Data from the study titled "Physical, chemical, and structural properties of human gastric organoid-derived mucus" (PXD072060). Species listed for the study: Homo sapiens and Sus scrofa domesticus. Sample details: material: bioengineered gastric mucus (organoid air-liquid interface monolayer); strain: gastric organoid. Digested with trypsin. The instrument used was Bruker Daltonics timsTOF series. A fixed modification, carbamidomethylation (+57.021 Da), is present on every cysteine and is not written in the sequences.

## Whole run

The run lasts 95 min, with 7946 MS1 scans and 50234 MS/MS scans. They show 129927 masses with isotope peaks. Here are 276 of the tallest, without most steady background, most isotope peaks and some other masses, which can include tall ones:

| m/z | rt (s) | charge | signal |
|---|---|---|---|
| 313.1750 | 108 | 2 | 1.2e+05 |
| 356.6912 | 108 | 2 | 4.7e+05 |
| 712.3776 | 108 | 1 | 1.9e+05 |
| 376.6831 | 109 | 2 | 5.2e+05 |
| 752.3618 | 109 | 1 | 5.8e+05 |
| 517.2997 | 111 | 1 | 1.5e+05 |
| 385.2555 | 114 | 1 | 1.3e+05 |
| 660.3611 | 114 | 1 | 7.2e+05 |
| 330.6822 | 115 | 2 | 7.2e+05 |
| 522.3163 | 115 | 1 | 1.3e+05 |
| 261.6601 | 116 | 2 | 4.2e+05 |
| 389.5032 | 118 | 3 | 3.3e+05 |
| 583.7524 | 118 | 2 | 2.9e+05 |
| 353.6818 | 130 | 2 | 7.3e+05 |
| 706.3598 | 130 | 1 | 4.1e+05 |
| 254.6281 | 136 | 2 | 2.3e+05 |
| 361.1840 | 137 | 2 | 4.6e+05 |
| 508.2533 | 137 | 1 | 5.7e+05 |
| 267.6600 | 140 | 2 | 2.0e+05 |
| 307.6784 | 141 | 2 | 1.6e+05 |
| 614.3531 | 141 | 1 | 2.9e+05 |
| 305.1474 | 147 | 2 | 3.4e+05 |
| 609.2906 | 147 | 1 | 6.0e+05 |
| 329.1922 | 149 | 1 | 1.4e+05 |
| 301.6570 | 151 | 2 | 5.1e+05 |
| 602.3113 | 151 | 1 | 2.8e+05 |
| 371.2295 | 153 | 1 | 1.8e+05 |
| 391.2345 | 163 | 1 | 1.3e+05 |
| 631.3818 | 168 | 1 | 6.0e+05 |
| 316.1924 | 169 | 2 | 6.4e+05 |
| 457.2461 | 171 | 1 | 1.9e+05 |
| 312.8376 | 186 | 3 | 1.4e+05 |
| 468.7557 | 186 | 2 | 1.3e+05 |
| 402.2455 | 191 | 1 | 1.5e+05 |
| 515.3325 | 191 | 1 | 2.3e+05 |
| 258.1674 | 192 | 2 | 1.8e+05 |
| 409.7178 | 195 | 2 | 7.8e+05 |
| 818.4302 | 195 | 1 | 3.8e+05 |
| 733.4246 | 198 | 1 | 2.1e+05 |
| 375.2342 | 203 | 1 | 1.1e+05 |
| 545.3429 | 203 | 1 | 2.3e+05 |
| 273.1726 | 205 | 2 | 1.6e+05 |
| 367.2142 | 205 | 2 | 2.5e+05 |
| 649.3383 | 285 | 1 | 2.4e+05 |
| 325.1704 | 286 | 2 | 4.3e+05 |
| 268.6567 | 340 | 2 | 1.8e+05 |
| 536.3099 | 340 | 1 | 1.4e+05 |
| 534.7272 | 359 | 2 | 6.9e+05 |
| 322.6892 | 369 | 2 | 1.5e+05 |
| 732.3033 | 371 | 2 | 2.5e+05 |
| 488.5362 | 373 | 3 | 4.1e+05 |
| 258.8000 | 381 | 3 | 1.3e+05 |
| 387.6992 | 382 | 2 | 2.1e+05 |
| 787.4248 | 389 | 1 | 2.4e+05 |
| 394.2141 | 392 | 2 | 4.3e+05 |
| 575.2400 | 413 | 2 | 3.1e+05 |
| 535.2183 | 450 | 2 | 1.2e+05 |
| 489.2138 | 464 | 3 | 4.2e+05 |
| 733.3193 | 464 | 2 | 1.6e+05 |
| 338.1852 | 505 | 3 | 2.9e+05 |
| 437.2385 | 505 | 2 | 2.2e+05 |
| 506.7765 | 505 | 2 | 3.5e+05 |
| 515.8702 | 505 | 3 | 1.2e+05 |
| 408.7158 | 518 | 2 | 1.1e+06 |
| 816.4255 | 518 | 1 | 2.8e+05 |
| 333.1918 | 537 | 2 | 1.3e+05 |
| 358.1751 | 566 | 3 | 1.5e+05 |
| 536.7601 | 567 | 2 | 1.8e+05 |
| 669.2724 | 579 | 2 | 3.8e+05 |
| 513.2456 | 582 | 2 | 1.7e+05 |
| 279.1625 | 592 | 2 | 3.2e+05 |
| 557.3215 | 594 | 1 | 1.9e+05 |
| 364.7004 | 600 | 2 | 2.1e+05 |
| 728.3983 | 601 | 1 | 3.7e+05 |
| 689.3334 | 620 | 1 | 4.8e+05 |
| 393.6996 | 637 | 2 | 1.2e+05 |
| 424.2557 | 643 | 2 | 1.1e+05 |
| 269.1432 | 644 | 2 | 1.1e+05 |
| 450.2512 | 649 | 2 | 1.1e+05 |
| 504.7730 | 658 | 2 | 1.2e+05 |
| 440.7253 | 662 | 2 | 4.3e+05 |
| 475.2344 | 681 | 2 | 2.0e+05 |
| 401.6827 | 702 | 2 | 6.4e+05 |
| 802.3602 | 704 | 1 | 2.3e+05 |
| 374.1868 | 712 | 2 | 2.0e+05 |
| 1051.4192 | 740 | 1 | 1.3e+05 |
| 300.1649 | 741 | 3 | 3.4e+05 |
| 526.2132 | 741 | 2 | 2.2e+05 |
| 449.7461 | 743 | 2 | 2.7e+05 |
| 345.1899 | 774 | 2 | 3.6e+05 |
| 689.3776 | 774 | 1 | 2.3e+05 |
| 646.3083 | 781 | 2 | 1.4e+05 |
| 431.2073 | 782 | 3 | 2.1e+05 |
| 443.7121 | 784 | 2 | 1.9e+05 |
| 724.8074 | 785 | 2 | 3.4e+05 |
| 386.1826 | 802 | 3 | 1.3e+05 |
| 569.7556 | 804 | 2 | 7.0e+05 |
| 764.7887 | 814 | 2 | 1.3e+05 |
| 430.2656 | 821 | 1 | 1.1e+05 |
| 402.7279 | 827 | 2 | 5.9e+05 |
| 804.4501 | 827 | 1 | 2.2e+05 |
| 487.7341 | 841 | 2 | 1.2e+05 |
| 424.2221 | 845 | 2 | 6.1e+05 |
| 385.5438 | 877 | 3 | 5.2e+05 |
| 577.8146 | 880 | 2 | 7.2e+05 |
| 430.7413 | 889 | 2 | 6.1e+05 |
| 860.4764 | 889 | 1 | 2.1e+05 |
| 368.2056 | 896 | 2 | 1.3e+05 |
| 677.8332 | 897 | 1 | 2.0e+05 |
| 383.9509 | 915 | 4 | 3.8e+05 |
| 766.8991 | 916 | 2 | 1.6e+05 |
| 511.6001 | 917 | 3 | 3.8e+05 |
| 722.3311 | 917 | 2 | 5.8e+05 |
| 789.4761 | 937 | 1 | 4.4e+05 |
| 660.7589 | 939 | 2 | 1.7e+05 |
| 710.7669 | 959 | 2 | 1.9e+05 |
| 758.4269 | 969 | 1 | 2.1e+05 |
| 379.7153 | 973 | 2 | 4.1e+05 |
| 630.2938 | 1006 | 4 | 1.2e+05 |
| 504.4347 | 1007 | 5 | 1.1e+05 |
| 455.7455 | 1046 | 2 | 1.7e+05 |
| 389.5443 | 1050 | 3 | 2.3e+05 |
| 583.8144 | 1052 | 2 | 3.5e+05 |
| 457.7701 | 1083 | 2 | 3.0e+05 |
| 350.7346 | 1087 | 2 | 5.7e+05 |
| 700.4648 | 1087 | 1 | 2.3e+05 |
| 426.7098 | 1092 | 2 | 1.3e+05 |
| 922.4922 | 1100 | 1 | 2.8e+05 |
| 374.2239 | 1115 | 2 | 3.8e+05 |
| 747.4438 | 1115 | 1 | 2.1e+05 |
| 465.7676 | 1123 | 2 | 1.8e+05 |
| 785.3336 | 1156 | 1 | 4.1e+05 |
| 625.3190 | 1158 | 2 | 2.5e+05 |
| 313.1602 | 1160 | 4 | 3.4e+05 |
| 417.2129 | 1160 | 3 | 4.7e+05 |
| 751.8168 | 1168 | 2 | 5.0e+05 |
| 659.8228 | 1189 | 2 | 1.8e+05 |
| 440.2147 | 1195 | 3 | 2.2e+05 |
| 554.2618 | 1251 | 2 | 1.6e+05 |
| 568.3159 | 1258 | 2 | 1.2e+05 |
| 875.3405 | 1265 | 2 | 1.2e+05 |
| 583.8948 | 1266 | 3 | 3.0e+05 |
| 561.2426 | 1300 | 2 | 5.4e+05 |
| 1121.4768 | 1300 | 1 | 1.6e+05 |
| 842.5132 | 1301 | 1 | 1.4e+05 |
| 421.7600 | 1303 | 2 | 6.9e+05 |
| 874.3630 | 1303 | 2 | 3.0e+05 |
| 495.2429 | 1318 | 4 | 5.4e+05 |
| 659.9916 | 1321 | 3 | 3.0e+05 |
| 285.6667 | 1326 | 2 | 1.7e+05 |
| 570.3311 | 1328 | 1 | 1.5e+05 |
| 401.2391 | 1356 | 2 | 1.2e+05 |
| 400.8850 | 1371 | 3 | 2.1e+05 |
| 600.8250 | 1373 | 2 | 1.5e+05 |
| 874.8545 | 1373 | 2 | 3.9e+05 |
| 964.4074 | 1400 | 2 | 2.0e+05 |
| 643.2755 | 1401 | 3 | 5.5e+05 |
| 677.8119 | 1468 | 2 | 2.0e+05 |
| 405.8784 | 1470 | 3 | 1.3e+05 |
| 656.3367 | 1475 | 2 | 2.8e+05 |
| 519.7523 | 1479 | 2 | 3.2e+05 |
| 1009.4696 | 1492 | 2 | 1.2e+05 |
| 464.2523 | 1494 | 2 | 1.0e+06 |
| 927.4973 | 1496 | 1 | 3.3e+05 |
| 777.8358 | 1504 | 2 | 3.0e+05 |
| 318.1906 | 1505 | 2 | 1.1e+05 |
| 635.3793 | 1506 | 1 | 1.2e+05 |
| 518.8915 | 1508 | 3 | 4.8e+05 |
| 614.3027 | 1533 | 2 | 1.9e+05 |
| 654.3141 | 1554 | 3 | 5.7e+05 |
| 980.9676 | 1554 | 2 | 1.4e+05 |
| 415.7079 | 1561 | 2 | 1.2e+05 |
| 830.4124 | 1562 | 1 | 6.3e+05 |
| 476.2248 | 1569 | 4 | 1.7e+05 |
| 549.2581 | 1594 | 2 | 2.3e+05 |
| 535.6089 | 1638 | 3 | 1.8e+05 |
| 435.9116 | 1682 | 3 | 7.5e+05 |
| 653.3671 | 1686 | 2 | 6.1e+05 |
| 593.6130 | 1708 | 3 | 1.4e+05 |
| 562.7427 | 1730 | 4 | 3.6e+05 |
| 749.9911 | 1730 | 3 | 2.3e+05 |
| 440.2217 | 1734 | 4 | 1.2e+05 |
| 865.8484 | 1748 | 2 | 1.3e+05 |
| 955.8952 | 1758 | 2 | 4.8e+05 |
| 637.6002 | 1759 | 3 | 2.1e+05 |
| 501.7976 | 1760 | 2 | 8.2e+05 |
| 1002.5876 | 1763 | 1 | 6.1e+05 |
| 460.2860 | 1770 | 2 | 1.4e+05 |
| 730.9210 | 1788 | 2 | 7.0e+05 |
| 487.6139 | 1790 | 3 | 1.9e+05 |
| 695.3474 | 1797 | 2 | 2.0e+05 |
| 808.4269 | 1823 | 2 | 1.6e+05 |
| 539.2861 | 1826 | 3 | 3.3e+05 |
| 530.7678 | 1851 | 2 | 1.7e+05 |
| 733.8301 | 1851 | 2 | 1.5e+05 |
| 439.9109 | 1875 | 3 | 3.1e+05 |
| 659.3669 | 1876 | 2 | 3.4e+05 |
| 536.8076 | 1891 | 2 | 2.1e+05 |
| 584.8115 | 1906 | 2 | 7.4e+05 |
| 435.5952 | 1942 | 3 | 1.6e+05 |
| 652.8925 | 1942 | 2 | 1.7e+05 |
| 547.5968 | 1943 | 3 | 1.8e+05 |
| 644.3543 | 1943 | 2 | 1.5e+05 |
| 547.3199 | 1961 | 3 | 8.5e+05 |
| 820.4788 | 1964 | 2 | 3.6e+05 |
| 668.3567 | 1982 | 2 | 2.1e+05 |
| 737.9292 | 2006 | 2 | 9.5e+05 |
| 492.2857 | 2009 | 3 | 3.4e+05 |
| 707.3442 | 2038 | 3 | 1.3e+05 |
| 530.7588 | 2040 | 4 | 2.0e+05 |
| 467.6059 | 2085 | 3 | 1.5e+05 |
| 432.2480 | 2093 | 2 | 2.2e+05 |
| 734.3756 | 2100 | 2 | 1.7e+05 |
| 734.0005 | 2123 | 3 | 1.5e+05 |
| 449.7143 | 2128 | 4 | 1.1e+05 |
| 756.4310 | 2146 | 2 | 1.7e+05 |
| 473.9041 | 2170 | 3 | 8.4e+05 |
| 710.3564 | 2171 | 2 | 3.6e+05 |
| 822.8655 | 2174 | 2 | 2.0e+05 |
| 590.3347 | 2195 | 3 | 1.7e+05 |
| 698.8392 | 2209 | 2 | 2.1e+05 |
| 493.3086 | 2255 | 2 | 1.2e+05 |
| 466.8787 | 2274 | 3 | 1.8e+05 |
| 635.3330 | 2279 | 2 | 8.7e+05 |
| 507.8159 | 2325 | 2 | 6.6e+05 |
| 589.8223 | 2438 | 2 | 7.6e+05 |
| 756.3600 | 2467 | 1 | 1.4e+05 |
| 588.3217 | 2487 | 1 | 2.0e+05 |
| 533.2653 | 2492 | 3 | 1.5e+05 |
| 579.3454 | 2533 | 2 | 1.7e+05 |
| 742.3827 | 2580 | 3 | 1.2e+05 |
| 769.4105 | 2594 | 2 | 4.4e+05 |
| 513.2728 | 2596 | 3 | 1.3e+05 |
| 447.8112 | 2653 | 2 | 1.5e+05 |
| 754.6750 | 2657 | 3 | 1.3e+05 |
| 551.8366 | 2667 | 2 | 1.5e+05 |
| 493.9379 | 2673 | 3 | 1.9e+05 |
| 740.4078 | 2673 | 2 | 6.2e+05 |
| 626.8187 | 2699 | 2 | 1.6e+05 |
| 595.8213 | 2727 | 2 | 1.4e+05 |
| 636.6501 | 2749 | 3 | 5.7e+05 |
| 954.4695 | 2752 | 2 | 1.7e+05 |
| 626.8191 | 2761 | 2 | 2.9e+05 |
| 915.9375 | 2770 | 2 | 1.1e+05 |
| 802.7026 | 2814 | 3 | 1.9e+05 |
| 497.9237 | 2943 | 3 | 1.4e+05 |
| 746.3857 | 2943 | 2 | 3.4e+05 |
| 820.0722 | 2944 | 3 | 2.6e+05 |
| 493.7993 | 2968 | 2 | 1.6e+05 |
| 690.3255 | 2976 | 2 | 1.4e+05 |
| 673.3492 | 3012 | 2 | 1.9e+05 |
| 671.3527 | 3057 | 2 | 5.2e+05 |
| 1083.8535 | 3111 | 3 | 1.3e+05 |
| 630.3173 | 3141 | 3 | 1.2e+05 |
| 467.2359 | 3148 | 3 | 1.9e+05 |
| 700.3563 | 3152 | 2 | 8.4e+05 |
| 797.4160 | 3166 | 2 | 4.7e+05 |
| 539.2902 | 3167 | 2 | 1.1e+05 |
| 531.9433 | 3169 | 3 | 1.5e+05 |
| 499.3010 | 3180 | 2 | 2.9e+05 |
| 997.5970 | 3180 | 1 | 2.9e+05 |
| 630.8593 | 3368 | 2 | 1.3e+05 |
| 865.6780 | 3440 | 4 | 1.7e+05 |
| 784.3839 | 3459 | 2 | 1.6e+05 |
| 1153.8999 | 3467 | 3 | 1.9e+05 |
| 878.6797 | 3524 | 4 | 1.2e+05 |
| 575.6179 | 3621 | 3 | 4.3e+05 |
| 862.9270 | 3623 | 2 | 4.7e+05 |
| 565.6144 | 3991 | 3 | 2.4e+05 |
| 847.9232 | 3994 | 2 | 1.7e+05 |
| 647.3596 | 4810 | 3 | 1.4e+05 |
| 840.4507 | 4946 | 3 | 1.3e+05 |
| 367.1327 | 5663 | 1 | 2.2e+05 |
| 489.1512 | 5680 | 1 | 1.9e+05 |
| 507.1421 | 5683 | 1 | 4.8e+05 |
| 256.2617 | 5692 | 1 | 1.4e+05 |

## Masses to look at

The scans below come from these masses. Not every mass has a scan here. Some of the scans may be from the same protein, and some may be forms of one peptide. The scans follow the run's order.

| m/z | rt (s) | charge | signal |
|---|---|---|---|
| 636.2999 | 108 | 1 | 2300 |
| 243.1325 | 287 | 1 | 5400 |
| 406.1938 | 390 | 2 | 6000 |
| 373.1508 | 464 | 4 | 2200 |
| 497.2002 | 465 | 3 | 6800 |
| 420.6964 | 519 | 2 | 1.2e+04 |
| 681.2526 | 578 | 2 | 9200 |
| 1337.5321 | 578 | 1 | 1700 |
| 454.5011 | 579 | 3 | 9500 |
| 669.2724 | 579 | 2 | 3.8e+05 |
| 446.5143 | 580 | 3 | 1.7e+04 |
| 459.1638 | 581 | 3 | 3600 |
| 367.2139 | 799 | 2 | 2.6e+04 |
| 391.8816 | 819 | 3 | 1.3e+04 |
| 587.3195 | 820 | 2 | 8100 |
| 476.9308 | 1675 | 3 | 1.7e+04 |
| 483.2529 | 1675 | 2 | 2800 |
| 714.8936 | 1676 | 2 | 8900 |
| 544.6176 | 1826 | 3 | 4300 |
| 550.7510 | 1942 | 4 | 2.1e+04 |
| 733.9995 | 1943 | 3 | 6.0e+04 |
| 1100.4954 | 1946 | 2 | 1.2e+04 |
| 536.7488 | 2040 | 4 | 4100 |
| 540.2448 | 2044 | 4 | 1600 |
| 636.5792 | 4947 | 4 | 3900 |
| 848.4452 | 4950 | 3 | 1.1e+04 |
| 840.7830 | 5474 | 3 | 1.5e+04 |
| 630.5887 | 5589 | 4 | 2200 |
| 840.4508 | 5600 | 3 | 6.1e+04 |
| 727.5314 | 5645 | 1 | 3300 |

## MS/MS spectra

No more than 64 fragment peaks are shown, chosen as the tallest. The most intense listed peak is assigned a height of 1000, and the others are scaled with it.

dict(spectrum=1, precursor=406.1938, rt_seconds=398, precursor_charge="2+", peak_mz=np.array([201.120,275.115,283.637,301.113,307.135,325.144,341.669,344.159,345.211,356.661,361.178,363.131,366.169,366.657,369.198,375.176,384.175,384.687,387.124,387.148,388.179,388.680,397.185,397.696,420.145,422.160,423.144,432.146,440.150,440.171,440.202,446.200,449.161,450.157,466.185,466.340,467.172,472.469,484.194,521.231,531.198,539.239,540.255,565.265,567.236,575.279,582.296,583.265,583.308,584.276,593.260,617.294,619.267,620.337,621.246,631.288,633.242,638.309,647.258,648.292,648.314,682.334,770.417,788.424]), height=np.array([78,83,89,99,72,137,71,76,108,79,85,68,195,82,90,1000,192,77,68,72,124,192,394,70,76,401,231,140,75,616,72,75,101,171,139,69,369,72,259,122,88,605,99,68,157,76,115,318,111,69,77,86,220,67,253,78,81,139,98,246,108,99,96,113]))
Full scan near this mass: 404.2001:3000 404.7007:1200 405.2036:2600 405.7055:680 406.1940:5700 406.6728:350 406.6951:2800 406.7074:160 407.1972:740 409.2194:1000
Peak annotations: y3 at 345.211 | y4 at 484.194 | y5 at 583.265 | y6 at 682.334 | y6(2+) at 341.669 | b4 at 467.172 | y4-H2O at 466.185 | b4-H2O at 449.161 | b6-H2O at 647.258 | a2 at 201.120 | precursor-H2O(2+) at 397.185
Leading candidate: EVVDPTK and an aluminium ion in place of three protons (+23.958 Da), position not fixed by the fragments [fairly confident, 90%]
Source protein: Alpha-2-HS-glycoprotein (AHSG, P12763, Bos taurus), a common contaminant

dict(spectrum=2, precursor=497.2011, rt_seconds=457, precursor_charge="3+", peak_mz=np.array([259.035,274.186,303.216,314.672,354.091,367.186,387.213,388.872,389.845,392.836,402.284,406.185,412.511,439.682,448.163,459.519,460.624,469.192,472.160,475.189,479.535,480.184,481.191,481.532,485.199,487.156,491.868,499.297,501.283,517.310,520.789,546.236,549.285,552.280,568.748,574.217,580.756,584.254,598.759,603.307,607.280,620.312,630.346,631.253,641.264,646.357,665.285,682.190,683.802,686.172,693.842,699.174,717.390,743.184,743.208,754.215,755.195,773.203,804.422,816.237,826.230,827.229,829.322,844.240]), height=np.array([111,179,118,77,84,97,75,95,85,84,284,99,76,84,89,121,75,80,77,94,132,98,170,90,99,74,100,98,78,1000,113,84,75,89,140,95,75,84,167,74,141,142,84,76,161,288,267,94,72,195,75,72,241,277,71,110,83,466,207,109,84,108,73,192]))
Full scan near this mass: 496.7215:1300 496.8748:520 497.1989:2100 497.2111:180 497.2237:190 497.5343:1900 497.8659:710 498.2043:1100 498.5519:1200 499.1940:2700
Peak annotations: y2 at 303.216 | y3 at 402.284 | y4 at 517.310 | y5 at 646.357 | y6 at 717.390 | y7 at 804.422 | y10(2+) at 552.280 | y12(2+) at 665.285 | b6 at 686.172 | b7 at 773.203 | b8 at 844.240 | y4-H2O at 499.297 | y5-H2O(2+) at 314.672 | b7-H2O at 755.195 | b8-H2O at 826.230
Leading candidate: CDSSPDSAEDVRK with an aluminium ion in place of three protons (+23.958 Da); the site is not settled [fairly confident, 90%]
Source protein: Alpha-2-HS-glycoprotein (AHSG, P12763, Bos taurus), a common contaminant

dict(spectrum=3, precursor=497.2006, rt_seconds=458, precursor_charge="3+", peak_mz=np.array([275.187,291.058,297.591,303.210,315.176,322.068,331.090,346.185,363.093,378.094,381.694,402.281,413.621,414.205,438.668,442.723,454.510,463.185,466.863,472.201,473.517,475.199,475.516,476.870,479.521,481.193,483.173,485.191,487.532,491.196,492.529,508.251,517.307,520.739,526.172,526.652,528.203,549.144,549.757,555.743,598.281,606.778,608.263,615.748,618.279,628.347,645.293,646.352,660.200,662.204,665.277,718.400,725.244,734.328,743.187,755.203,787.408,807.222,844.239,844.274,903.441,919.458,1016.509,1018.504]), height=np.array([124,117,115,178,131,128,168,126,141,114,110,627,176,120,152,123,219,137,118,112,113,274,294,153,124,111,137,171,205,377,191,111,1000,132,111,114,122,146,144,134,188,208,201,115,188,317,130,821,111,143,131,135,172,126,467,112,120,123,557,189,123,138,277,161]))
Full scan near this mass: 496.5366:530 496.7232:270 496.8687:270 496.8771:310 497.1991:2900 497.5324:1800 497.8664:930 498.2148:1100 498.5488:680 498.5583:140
The same precursor as scan 2 and at about the same time. A modification may sit on another residue here, which would move the fragments between the two sites. Shared peaks include scan 2's b8, y2, y3, y4, y5 and y12(2+).
Peak annotations: y2 at 303.210 | y3 at 402.281 | y4 at 517.307 | y5 at 646.352 | y8(2+) at 472.201 | y9(2+) at 520.739 | y12(2+) at 665.277 | b3 at 363.093 | b8 at 844.239 | y5-H2O at 628.347 | y7-NH3 at 787.408 | y10-NH3(2+) at 555.743 | b7-H2O at 755.203 | precursor-H2O(3+) at 491.196
Leading candidate: CDSSPDSAEDVRK and an aluminium ion in place of three protons (+23.958 Da), position not fixed by the fragments [fairly confident, 90%]
Source protein: Alpha-2-HS-glycoprotein (AHSG, P12763, Bos taurus), a common contaminant

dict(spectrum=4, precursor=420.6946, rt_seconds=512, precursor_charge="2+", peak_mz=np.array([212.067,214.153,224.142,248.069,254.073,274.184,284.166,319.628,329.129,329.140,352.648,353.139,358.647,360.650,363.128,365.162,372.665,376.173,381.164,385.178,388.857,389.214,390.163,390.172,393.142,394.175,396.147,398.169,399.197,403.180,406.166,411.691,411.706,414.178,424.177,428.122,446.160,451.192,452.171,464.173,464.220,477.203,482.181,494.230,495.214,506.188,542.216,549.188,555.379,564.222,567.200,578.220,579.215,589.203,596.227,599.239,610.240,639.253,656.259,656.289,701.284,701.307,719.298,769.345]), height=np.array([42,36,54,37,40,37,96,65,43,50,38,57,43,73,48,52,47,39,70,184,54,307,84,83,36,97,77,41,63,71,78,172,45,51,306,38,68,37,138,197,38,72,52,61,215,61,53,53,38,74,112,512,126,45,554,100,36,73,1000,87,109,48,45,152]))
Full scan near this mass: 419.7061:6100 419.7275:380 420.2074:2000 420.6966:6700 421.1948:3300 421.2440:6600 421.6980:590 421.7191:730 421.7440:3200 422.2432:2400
Peak annotations: y2 at 274.184 | y3 at 389.214 | y4 at 542.216 | y5 at 599.239 | y6 at 656.259 | y7 at 769.345 | y7(2+) at 385.178 | b5 at 452.171 | b6 at 567.200 | y6-H2O(2+) at 319.628 | y7-H2O(2+) at 376.173 | b3-H2O at 224.142 | b6-H2O at 549.188 | a3 at 214.153 | a5 at 424.177 | precursor-H2O(2+) at 411.691
Leading candidate: ALGGEDVR plus an aluminium ion in place of three protons (+23.958 Da), site not determined [fairly confident, 90%]
Source protein: Alpha-2-HS-glycoprotein (AHSG, P12763, Bos taurus), a common contaminant

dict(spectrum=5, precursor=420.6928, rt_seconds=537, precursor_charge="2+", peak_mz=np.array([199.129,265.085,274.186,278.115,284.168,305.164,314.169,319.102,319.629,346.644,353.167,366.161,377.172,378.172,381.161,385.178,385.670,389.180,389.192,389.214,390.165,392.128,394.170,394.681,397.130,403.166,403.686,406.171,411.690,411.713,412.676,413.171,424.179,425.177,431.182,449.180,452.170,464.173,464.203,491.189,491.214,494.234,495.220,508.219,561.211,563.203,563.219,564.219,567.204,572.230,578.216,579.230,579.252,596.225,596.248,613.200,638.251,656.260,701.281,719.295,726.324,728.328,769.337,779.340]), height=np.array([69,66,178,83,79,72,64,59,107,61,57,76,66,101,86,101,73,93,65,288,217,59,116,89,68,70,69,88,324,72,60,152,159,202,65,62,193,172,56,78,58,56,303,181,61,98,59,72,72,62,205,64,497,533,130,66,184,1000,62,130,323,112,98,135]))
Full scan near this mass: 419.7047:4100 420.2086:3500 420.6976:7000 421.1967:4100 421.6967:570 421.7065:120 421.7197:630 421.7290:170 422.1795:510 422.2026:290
Same precursor as scan 4 and at about the same time. Recurring here: that scan's b5, b6, y2, y3, y6, y7 and y7(2+).
Peak annotations: y2 at 274.186 | y3 at 389.214 | y6 at 656.260 | y7 at 769.337 | y7(2+) at 385.178 | b5 at 452.170 | b6 at 567.204 | y6-H2O at 638.251 | y6-H2O(2+) at 319.629 | a5 at 424.179 | precursor-H2O(2+) at 411.690
Leading candidate: ALGGEDVR with an aluminium ion in place of three protons (+23.958 Da); the site is not settled [fairly confident, 90%]
Source protein: Alpha-2-HS-glycoprotein (AHSG, P12763, Bos taurus), a common contaminant

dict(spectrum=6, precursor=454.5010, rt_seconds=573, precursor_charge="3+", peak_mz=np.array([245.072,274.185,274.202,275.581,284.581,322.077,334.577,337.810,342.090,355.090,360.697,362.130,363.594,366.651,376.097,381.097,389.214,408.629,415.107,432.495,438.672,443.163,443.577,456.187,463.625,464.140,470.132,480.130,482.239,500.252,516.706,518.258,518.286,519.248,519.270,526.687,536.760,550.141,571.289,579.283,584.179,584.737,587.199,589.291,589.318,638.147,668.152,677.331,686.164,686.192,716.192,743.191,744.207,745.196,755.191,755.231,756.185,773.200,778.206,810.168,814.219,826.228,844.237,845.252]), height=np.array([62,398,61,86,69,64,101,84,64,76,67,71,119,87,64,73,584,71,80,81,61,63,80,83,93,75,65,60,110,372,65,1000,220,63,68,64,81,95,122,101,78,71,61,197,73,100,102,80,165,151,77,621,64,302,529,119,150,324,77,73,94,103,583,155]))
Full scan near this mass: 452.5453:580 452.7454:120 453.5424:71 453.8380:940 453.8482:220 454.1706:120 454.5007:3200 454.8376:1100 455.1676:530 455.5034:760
Peak annotations: y2 at 274.185 | y3 at 389.214 | y4 at 518.258 | y5 at 589.291 | b6 at 686.164 | b7 at 773.200 | b8 at 844.237 | y4-H2O at 500.252 | y5-H2O at 571.289 | b6-H2O at 668.152 | b7-H2O at 755.191 | b8-H2O at 826.228
Leading candidate: CDSSPDSAEDVR and an aluminium ion in place of three protons (+23.958 Da), position not fixed by the fragments [tentative, 40%]
Source protein: Alpha-2-HS-glycoprotein (AHSG, P12763, Bos taurus), a common contaminant, if the peptide is right

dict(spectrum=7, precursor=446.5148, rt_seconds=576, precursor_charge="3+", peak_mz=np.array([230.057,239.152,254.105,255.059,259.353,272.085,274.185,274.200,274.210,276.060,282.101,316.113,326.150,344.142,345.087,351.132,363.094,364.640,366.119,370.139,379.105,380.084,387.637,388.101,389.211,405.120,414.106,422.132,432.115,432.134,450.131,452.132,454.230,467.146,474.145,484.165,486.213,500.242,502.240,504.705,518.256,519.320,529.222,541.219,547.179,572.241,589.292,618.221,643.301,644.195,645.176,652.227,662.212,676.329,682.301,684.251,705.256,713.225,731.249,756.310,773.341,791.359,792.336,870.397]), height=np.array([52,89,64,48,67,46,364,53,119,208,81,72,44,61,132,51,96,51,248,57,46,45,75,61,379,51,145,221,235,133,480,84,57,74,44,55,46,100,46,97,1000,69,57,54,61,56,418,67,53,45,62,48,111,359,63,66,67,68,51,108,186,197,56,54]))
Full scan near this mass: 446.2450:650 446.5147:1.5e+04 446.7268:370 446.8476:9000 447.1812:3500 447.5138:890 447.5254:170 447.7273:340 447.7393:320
Peak annotations: y2 at 274.185 | y3 at 389.211 | y4 at 518.256 | y5 at 589.292 | y6 at 676.329 | y7 at 791.359 | b2 at 276.060 | b3 at 363.094 | b4 at 450.131 | b5 at 547.179 | b6 at 662.212 | y4-H2O at 500.242 | y7-H2O at 773.341 | y8-H2O at 870.397 | b3-H2O at 345.087 | b4-H2O at 432.115 | b6-H2O at 644.195 | a4 at 422.132 | int AED at 316.113 | int EDV at 344.142
Leading candidate: CDSSPDSAEDVR [confident, 99%]
Source protein: Alpha-2-HS-glycoprotein (AHSG, P12763, Bos taurus), a common contaminant

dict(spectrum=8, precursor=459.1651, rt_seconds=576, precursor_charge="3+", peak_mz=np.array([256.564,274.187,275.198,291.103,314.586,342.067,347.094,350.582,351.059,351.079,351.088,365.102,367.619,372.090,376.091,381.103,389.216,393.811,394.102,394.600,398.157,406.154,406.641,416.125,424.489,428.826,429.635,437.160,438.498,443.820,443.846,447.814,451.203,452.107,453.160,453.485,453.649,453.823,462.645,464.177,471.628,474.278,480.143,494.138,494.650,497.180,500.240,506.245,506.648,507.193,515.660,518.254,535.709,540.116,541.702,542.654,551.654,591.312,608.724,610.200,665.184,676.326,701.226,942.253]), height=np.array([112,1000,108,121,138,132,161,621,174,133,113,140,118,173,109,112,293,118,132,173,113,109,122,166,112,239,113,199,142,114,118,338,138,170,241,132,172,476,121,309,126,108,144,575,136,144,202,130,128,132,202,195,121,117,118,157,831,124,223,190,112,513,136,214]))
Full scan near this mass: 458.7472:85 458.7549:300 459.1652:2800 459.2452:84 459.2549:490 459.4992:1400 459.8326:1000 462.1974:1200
Peak annotations: y2 at 274.187 | y3 at 389.216 | y4 at 518.254 | y6 at 676.326 | y9(2+) at 507.193 | y4-H2O at 500.240 | y7-H2O(2+) at 406.154 | y7-NH3(2+) at 406.641 | y10-H2O(2+) at 541.702 | precursor-H2O(3+) at 453.160 | precursor-NH3(3+) at 453.485
Leading candidate: CDSSPDSAEDVR and a calcium ion in place of two protons (+37.947 Da), position not fixed by the fragments [tentative, 40%]
Source protein: Alpha-2-HS-glycoprotein (AHSG, P12763, Bos taurus), a common contaminant, if the peptide is right

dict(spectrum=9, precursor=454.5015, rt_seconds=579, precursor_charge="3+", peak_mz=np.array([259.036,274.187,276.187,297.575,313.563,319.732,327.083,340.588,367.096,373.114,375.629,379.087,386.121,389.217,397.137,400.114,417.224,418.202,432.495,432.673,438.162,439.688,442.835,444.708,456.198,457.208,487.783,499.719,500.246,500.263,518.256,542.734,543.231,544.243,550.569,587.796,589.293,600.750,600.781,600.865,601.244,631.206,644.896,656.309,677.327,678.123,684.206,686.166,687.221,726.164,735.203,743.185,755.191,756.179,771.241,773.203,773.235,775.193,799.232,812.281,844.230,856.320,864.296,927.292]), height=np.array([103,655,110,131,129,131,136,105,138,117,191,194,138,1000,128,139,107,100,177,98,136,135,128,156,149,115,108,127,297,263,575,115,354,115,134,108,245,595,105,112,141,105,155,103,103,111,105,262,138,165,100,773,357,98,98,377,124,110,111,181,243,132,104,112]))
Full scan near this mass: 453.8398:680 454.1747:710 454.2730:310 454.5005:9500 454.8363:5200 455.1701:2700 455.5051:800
Against scan 7, this peptide measures about 23.96 Da heavier. The peaks in common include that scan's y2, y3, y4 and y5. Moved by the same mass: scan 7's b6 to 686.166.
Peak annotations: y2 at 274.187 | y3 at 389.217 | y4 at 518.256 | y5 at 589.293 | y8(2+) at 444.708 | b6 at 686.166 | b7 at 773.203 | b8 at 844.230 | y4-H2O at 500.246 | b7-H2O at 755.191
Leading candidate: CDSSPDSAEDVR + an aluminium ion in place of three protons (+23.958 Da) (site open) [fairly confident, 90%]
Source protein: Alpha-2-HS-glycoprotein (AHSG, P12763, Bos taurus), a common contaminant

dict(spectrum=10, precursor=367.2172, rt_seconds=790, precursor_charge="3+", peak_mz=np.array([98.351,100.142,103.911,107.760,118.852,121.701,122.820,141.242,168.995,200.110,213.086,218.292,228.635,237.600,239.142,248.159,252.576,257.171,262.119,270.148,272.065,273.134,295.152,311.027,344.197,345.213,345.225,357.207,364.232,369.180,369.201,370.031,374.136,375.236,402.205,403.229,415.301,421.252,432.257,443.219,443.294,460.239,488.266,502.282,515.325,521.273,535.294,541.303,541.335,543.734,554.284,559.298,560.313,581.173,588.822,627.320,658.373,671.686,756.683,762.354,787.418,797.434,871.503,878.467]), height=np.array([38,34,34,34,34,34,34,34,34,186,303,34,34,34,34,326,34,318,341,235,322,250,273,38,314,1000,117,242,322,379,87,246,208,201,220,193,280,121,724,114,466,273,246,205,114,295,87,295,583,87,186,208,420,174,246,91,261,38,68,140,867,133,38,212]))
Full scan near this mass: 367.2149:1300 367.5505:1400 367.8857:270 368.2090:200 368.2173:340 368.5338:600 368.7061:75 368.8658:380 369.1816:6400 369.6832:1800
Peak annotations: y2 at 248.159 | y3 at 345.213 | y4 at 460.239 | y5 at 559.298 | y6 at 658.373 | y7 at 787.418 | b5 at 541.335 | y4-NH3 at 443.219 | y5-H2O at 541.303
Leading candidate: IAKEVVDPTK [confident, 99%]
Source protein: Alpha-2-HS-glycoprotein (AHSG, P12763, Bos taurus), a common contaminant

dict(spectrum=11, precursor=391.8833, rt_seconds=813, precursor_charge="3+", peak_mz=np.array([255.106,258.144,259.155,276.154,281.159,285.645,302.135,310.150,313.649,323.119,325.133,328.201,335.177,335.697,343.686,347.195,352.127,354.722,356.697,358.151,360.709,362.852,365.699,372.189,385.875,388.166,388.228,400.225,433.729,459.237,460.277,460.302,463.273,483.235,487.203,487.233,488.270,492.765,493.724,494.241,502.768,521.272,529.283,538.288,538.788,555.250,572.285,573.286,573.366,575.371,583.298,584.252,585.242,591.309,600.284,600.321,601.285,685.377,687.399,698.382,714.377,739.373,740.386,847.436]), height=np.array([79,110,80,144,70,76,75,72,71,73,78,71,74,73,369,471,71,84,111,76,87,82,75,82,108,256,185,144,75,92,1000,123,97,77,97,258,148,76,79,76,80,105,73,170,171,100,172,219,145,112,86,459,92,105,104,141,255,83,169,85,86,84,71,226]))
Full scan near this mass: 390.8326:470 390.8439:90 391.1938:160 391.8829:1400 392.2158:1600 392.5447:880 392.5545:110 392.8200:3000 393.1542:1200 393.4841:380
Peak annotations: y2 at 276.154 | y3 at 347.195 | y4 at 460.277 | y5 at 573.366 | y6 at 687.399 | y7 at 847.436 | y8(2+) at 488.270 | y9(2+) at 538.788 | b4 at 487.233 | b5 at 601.285 | y2-H2O at 258.144 | y6-NH3(2+) at 335.697 | b5-NH3 at 584.252 | a4 at 459.237 | a5 at 573.286 | precursor-H2O(3+) at 385.875 | int CNL at 388.166
Leading candidate: PTKCNLLAEK [confident, 99%]
Source protein: Alpha-2-HS-glycoprotein (AHSG, P12763, Bos taurus), a common contaminant

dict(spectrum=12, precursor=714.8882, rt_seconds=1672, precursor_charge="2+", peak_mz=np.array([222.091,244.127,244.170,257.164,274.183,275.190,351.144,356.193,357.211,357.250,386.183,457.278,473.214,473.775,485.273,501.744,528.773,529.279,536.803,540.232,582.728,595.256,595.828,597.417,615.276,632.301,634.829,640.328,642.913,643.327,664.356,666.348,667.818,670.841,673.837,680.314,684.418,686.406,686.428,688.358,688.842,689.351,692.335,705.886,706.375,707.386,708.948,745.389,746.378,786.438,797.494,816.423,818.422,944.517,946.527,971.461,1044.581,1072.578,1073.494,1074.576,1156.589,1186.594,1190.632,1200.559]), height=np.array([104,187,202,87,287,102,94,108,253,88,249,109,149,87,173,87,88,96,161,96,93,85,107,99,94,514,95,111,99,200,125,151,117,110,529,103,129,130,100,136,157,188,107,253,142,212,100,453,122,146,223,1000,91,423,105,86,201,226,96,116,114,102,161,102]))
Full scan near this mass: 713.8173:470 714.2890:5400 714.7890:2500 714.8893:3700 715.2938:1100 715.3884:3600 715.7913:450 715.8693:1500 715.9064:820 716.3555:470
Peak annotations: y2 at 274.183 | y6 at 632.301 | y7 at 745.389 | y8 at 816.423 | y9 at 944.517 | y10 at 1072.578 | b3 at 244.127 | b4 at 357.211 | b5 at 485.273 | b8 at 797.494 | y2-NH3 at 257.164 | y6-NH3 at 615.276 | a5 at 457.278 | precursor-H2O(2+) at 705.886 | precursor-NH3(2+) at 706.375
Leading candidate: GSVIQKALGGEDVR [fairly confident, 90%]
Source protein: Alpha-2-HS-glycoprotein (AHSG, P12763, Bos taurus), a common contaminant

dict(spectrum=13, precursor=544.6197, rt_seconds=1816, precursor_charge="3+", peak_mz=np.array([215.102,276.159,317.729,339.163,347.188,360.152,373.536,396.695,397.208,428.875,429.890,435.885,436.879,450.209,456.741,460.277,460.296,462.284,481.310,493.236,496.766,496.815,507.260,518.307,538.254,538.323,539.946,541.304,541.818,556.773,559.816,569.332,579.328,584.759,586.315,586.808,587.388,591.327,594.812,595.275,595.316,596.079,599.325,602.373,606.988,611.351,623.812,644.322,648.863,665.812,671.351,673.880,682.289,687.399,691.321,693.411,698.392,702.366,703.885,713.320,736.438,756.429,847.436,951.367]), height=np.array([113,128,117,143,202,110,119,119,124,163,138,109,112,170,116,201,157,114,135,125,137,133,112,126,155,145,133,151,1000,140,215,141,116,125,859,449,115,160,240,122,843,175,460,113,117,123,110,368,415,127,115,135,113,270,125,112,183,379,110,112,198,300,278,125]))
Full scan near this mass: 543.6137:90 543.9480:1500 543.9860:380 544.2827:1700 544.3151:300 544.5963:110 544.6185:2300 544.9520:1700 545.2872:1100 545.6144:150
Compared with scan 11, this peptide measures about 458.21 Da heavier. The peaks in common include that scan's y2, y3, y4, y6 and y7.
Peak annotations: y2 at 276.159 | y3 at 347.188 | y4 at 460.277 | y6 at 687.399 | y7 at 847.436 | y10(2+) at 595.316 | y12(2+) at 702.366 | y10-H2O(2+) at 586.315 | y10-NH3(2+) at 586.808 | y11-NH3(2+) at 644.322 | b5-H2O at 538.254
Leading candidate: EVVDP[Oxidation]TKCNLLAEK [leaning, 75%]
Source protein: Alpha-2-HS-glycoprotein (AHSG, P12763, Bos taurus), a common contaminant, if the peptide is right

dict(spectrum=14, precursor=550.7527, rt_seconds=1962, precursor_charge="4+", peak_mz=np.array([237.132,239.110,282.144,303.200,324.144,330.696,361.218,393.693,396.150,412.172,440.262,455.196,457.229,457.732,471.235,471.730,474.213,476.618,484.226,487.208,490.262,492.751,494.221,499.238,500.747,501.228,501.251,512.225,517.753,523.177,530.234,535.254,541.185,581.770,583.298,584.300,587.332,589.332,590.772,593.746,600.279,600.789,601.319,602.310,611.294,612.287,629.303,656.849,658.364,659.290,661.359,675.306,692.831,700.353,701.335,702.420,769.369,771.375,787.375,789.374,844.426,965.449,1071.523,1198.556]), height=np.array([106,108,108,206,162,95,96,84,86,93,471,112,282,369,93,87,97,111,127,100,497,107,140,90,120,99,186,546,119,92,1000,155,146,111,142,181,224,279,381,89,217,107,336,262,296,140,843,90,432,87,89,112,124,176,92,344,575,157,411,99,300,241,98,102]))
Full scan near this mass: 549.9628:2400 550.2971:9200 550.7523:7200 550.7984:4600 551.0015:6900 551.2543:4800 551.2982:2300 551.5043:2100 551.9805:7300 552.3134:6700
Peak annotations: y3 at 303.200 | y4 at 440.262 | y5 at 587.332 | y6 at 658.364 | y8 at 844.426 | y8(3+) at 282.144 | b2 at 239.110 | b5 at 530.234 | b6 at 629.303 | b7 at 700.353 | b8 at 787.375 | y9-H3PO4(2+) at 457.229 | y10-H3PO4(2+) at 500.747 | b4-H2O at 455.196 | b5-H2O at 512.225 | b6-H2O at 611.294 | b8-H2O at 769.369 | b10-H2O(2+) at 499.238 | int HV at 237.132
Leading candidate: HTFSGVASVESSS[Phospho]GEAFHVGK [fairly confident, 85%]; else HTFSGVASVESS[Phospho]SGEAFHVGK [doubtful, 10%]
Positional isomers that this scan does not fully resolve.
Source protein: Alpha-2-HS-glycoprotein (AHSG, P12763, Bos taurus), a common contaminant

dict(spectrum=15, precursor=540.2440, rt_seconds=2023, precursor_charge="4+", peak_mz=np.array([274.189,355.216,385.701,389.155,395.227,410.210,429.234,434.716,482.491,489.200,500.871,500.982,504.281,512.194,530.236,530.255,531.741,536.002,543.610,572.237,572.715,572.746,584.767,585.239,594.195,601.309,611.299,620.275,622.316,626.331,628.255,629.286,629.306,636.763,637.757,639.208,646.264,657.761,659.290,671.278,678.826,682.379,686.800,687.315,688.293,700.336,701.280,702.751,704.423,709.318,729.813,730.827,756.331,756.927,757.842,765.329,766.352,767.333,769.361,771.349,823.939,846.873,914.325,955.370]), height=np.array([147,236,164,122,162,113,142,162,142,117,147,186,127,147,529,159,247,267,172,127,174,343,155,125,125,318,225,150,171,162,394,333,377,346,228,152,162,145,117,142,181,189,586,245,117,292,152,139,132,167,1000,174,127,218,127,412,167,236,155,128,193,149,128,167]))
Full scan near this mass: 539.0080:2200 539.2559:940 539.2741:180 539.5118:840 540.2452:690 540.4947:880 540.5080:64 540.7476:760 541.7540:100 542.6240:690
Peak annotations: y12(2+) at 636.763 | y14(2+) at 729.813 | y15(2+) at 765.329 | b5 at 530.236 | b6 at 629.306 | b7 at 700.336 | b13(2+) at 657.761 | b20(3+) at 671.278 | y7-NH3(2+) at 385.701 | y12-NH3(2+) at 628.255 | y15-H2O(2+) at 756.331 | b6-H2O at 611.299 | b8-H2O at 769.361 | b9-H2O(2+) at 434.716 | a6 at 601.309
Leading candidate: HTFSGVASVESSSGEAFHVGK with a calcium ion in place of two protons (+37.947 Da) (unlocalised) [tentative, 40%]
Source protein: Alpha-2-HS-glycoprotein (AHSG, P12763, Bos taurus), a common contaminant, if the peptide is right

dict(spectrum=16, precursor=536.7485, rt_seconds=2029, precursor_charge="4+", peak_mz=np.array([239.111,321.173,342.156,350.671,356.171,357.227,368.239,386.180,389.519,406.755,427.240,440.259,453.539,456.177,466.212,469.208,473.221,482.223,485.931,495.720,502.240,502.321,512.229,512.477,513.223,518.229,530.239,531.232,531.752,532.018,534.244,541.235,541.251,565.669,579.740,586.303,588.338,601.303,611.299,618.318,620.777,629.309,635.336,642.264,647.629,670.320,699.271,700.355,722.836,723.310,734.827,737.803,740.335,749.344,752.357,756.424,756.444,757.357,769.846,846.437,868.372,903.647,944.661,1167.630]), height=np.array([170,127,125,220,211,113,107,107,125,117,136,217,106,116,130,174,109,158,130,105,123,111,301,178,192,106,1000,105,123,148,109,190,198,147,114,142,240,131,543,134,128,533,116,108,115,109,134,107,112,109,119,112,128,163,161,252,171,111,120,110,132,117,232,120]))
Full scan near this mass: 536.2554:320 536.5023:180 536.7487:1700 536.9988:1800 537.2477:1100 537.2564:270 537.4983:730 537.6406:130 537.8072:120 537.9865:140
Peak annotations: y4 at 440.259 | y14(2+) at 722.836 | y14(3+) at 482.223 | b2 at 239.111 | b3 at 386.180 | b4 at 473.221 | b5 at 530.239 | b6 at 629.309 | b7 at 700.355 | b7(2+) at 350.671 | b19(3+) at 647.629 | y6-NH3(2+) at 321.173 | y12-H2O(2+) at 620.777 | y15-H2O(2+) at 749.344 | b5-H2O at 512.229 | b6-H2O at 611.299 | int AFH at 356.171
Leading candidate: HTFSGVASVESSSGEAFHVGK + an aluminium ion in place of three protons (+23.958 Da) (site open) [tentative, 40%]
Source protein: Alpha-2-HS-glycoprotein (AHSG, P12763, Bos taurus), a common contaminant, if the peptide is right

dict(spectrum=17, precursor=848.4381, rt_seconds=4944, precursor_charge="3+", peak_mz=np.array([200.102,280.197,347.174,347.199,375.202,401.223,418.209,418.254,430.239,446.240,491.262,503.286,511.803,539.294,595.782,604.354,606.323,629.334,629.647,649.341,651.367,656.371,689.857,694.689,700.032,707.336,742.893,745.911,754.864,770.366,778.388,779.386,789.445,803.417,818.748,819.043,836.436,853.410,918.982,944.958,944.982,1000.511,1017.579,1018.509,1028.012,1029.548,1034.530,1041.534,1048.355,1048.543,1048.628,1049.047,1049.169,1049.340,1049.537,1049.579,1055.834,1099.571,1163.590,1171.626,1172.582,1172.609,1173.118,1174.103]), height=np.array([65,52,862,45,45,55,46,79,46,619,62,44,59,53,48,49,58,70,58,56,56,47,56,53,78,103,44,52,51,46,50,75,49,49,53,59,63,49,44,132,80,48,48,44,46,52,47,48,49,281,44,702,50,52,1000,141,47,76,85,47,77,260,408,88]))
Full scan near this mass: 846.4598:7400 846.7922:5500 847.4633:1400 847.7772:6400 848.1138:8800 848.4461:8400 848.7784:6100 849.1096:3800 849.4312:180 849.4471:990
Peak annotations: none
Leading candidate: no reliable match

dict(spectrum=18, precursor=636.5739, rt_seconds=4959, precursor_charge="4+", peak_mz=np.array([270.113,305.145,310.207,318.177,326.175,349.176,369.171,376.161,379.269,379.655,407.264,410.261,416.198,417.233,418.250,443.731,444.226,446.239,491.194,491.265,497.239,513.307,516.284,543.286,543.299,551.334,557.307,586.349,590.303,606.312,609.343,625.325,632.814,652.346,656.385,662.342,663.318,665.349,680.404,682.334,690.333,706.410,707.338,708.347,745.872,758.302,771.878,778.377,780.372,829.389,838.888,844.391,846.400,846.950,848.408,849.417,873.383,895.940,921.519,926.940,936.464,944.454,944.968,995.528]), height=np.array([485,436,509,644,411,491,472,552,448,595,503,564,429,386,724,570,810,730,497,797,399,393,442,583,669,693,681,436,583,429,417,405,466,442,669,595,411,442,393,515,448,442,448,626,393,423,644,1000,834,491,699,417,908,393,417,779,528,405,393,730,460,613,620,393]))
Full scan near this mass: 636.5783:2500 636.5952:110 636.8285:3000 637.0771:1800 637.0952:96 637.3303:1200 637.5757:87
Peak annotations: y4 at 491.265 | y6 at 707.338 | y7 at 778.377 | y8 at 849.417 | y16(2+) at 846.400 | y17(2+) at 895.940 | y18(2+) at 944.454 | b4 at 446.239 | b5 at 543.286 | b6 at 656.385 | y8-H2O(2+) at 416.198 | b9-H2O at 921.519 | int VPLP at 407.264
Leading candidate: AQFVPLPVSVSVEFAVAATDCIAK and an aluminium ion in place of three protons (+23.958 Da), position not fixed by the fragments [tentative, 40%]
Source protein: Alpha-2-HS-glycoprotein (AHSG, P12763, Bos taurus), a common contaminant, if the peptide is right

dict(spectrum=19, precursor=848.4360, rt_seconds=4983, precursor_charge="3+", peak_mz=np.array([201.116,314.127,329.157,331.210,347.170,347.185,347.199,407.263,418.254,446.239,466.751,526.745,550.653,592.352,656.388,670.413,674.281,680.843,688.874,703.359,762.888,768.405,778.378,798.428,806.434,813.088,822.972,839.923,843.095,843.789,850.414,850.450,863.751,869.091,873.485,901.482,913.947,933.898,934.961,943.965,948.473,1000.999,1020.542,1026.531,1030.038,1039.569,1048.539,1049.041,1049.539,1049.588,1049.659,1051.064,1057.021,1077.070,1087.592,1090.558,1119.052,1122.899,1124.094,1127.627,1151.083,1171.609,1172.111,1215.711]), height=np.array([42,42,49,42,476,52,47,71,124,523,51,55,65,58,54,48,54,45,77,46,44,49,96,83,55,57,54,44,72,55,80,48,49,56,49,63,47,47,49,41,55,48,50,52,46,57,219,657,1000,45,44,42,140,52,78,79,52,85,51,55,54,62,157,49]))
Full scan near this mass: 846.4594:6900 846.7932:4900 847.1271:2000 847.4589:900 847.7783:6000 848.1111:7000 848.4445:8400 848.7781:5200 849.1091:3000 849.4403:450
Peak annotations: y7 at 778.378 | y9 at 948.473 | y19(2+) at 1000.999 | y20(2+) at 1049.539 | b3 at 347.170 | b4 at 446.239 | b6 at 656.388 | y21-NH3(2+) at 1090.558 | b3-H2O at 329.157 | int VPLP at 407.263
Leading candidate: AQFVPLPVSVSVEFAVAATDCIAK + an aluminium ion in place of three protons (+23.958 Da) (site open) [doubtful, 25%]
Source protein: Alpha-2-HS-glycoprotein (AHSG, P12763, Bos taurus), a common contaminant, if the peptide is right

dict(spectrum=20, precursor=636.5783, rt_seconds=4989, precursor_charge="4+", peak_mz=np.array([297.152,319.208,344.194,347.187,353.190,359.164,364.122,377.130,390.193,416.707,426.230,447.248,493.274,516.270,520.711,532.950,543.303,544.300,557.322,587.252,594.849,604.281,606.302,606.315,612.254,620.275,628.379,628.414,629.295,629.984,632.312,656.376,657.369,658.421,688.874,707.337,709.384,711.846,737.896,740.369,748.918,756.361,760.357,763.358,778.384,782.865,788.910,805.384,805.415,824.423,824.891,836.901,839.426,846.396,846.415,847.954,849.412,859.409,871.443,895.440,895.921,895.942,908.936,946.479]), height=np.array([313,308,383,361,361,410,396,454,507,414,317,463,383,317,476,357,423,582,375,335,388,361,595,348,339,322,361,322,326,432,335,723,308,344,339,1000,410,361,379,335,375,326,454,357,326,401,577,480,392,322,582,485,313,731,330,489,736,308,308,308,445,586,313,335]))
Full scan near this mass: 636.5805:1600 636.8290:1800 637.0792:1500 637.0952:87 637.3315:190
Peak annotations: y5 at 606.302 | y6 at 707.337 | y7 at 778.384 | y8 at 849.412 | y16(2+) at 846.396 | y17(2+) at 895.942 | b5 at 543.303 | b6 at 656.376 | y7-H2O at 760.357 | precursor-NH3(4+) at 632.312
Leading candidate: AQFVPLPVSVSVEFAVAATDCIAK with an aluminium ion in place of three protons (+23.958 Da) (unlocalised) [tentative, 40%]
Source protein: Alpha-2-HS-glycoprotein (AHSG, P12763, Bos taurus), a common contaminant, if the peptide is right

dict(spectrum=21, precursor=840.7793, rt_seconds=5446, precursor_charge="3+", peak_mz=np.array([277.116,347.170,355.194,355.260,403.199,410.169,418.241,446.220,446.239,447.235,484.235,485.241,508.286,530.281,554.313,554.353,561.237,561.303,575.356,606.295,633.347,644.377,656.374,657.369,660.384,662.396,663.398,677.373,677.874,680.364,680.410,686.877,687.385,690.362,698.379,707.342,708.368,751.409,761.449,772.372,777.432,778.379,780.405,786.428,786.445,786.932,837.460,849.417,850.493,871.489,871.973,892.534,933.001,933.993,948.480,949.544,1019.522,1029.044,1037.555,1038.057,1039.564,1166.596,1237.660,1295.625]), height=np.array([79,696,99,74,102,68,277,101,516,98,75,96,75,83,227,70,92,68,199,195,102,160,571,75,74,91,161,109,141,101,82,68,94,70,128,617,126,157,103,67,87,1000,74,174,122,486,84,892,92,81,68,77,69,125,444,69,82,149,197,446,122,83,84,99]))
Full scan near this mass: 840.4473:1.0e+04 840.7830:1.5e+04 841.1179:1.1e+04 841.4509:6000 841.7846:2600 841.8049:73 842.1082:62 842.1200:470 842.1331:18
Peak annotations: y5 at 606.295 | y6 at 707.342 | y7 at 778.379 | y8 at 849.417 | y9 at 948.480 | y10 at 1019.522 | y11 at 1166.596 | y12 at 1295.625 | y20(2+) at 1037.555 | b3 at 347.170 | b4 at 446.239 | b6 at 656.374 | y20-NH3(2+) at 1029.044 | y20(2+) M+1 at 1038.057
Leading candidate: AQFVPLPVSVSVEFAVAATDCIAK via the M+1 peak [fairly confident, 85%]
Source protein: Alpha-2-HS-glycoprotein (AHSG, P12763, Bos taurus), a common contaminant

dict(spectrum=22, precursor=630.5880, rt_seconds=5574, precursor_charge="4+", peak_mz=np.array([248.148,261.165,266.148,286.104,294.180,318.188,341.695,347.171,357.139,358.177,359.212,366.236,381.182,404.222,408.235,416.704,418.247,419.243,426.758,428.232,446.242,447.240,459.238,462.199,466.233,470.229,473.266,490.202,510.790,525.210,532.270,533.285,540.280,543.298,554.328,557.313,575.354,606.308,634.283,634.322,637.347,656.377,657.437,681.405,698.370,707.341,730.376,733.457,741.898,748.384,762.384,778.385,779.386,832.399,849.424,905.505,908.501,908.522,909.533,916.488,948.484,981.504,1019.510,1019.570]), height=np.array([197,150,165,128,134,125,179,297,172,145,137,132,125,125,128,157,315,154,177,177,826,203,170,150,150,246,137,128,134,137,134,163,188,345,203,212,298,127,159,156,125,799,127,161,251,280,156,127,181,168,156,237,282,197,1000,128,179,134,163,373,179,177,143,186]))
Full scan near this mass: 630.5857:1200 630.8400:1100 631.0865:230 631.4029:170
Peak annotations: y6 at 707.341 | y7 at 778.385 | y8 at 849.424 | y9 at 948.484 | y10 at 1019.510 | b3 at 347.171 | b4 at 446.242 | b5 at 543.298 | b6 at 656.377 | y7-NH3(2+) at 381.182 | y8-NH3 at 832.399 | y8-NH3(2+) at 416.704 | y9-NH3(2+) at 466.233 | b4-H2O at 428.232 | a4 at 418.247 | int TDCI at 490.202
Leading candidate: AQFVPLPVSVSVEFAVAATDCIAK [fairly confident, 90%]
Source protein: Alpha-2-HS-glycoprotein (AHSG, P12763, Bos taurus), a common contaminant

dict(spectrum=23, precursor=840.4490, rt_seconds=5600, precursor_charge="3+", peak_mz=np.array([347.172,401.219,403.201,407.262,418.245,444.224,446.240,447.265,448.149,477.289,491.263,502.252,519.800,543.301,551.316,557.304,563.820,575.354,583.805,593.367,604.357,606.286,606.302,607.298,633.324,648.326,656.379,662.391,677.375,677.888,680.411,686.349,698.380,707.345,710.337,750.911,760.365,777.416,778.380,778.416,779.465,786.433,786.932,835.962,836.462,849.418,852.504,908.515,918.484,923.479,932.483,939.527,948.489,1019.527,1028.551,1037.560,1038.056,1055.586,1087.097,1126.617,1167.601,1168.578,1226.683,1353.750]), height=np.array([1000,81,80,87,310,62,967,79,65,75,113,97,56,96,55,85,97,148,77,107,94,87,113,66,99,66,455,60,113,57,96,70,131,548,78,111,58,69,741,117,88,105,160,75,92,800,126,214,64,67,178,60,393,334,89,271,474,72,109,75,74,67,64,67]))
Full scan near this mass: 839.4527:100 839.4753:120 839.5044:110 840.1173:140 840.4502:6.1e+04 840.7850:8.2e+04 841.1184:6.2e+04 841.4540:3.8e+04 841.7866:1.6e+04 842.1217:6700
The same neutral mass as scan 22, at another charge and at about the same time. Shared peaks include that scan's b4, b5, b6, y6, y7, y8, y9 and y10.
Peak annotations: y4 at 491.263 | y5 at 606.286 | y6 at 707.345 | y7 at 778.380 | y8 at 849.418 | y9 at 948.489 | y10 at 1019.527 | y11(2+) at 583.805 | y12(2+) at 648.326 | y18(2+) at 932.483 | y20(2+) at 1037.560 | y21(2+) at 1087.097 | b3 at 347.172 | b4 at 446.240 | b5 at 543.301 | b6 at 656.379 | b8 at 852.504 | b9 at 939.527 | b13 at 1353.750 | y7-H2O at 760.365 | y18-H2O(2+) at 923.479 | y20-H2O(2+) at 1028.551 | a4 at 418.245 | int ATDC at 448.149 | int PLPVSV at 593.367 | y20(2+) M+1 at 1038.056
Leading candidate: AQFVPLPVSVSVEFAVAATDCIAK [confident, 99%]
Source protein: Alpha-2-HS-glycoprotein (AHSG, P12763, Bos taurus), a common contaminant

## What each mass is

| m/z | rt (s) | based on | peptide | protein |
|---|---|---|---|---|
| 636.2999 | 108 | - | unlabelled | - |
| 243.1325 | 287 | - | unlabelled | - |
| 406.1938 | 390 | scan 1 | EVVDPTK, carrying an aluminium ion in place of three protons (+23.958 Da) at an undetermined site | AHSG of Bos taurus, a contaminant |
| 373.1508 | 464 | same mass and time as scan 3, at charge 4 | CDSSPDSAEDVRK and an aluminium ion in place of three protons (+23.958 Da), position not fixed by the fragments | AHSG of Bos taurus, a contaminant |
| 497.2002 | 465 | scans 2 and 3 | CDSSPDSAEDVRK + an aluminium ion in place of three protons (+23.958 Da) (site open) | AHSG of Bos taurus, a contaminant |
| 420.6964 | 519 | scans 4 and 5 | ALGGEDVR with an aluminium ion in place of three protons (+23.958 Da) (unlocalised) | AHSG of Bos taurus, a contaminant |
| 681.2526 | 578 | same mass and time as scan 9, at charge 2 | CDSSPDSAEDVR with an aluminium ion in place of three protons (+23.958 Da) (unlocalised) | AHSG of Bos taurus, a contaminant |
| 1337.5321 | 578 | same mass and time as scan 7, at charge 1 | CDSSPDSAEDVR | AHSG of Bos taurus, a contaminant |
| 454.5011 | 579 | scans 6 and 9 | CDSSPDSAEDVR + an aluminium ion in place of three protons (+23.958 Da) (site open) | AHSG of Bos taurus, a contaminant |
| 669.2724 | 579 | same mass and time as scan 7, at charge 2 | CDSSPDSAEDVR | AHSG of Bos taurus, a contaminant |
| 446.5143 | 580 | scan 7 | CDSSPDSAEDVR | AHSG of Bos taurus, a contaminant |
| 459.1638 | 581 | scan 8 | CDSSPDSAEDVR plus a calcium ion in place of two protons (+37.947 Da), site not determined (only a guess) | AHSG of Bos taurus, a contaminant, if the peptide is right |
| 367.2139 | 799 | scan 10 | IAKEVVDPTK | AHSG of Bos taurus, a contaminant |
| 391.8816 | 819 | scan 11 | PTKCNLLAEK | AHSG of Bos taurus, a contaminant |
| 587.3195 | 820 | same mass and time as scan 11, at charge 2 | PTKCNLLAEK | AHSG of Bos taurus, a contaminant |
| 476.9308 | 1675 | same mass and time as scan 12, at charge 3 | GSVIQKALGGEDVR | AHSG of Bos taurus, a contaminant |
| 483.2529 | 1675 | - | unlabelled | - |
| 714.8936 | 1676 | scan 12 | GSVIQKALGGEDVR | AHSG of Bos taurus, a contaminant |
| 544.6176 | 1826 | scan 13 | EVVDP[Oxidation]TKCNLLAEK (uncertain) | AHSG of Bos taurus, a contaminant, if the peptide is right |
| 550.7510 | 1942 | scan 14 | HTFSGVASVESSS[Phospho]GEAFHVGK (site uncertain) | AHSG of Bos taurus, a contaminant |
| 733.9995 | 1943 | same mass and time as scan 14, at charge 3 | HTFSGVASVESSS[Phospho]GEAFHVGK (site uncertain) | AHSG of Bos taurus, a contaminant |
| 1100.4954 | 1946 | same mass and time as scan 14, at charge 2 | HTFSGVASVESSS[Phospho]GEAFHVGK (site uncertain) | AHSG of Bos taurus, a contaminant |
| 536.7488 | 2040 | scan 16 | HTFSGVASVESSSGEAFHVGK and an aluminium ion in place of three protons (+23.958 Da), position not fixed by the fragments (only a guess) | AHSG of Bos taurus, a contaminant, if the peptide is right |
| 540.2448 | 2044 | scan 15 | HTFSGVASVESSSGEAFHVGK plus a calcium ion in place of two protons (+37.947 Da), site not determined (only a guess) | AHSG of Bos taurus, a contaminant, if the peptide is right |
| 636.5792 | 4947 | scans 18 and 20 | AQFVPLPVSVSVEFAVAATDCIAK with an aluminium ion in place of three protons (+23.958 Da) (unlocalised) (only a guess) | AHSG of Bos taurus, a contaminant, if the peptide is right |
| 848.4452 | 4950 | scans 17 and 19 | AQFVPLPVSVSVEFAVAATDCIAK, carrying an aluminium ion in place of three protons (+23.958 Da) at an undetermined site (only a guess) | AHSG of Bos taurus, a contaminant, if the peptide is right |
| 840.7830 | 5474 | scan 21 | AQFVPLPVSVSVEFAVAATDCIAK via the M+1 peak | AHSG of Bos taurus, a contaminant |
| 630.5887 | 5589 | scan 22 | AQFVPLPVSVSVEFAVAATDCIAK | AHSG of Bos taurus, a contaminant |
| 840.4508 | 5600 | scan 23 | AQFVPLPVSVSVEFAVAATDCIAK | AHSG of Bos taurus, a contaminant |
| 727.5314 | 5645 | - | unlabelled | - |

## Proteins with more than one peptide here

- Scans 1, 2, 3, 4, 5, 7, 9, 10, 11, 12, 14, 21, 22 and 23: 9 peptides of Alpha-2-HS-glycoprotein (AHSG, P12763, Bos taurus), a common contaminant. These scans cover residues 132-144, 188-225, 232-245 and 313-333 of its 359 residues. Scans 6, 8, 13, 15, 16, 18, 19 and 20 may belong here too.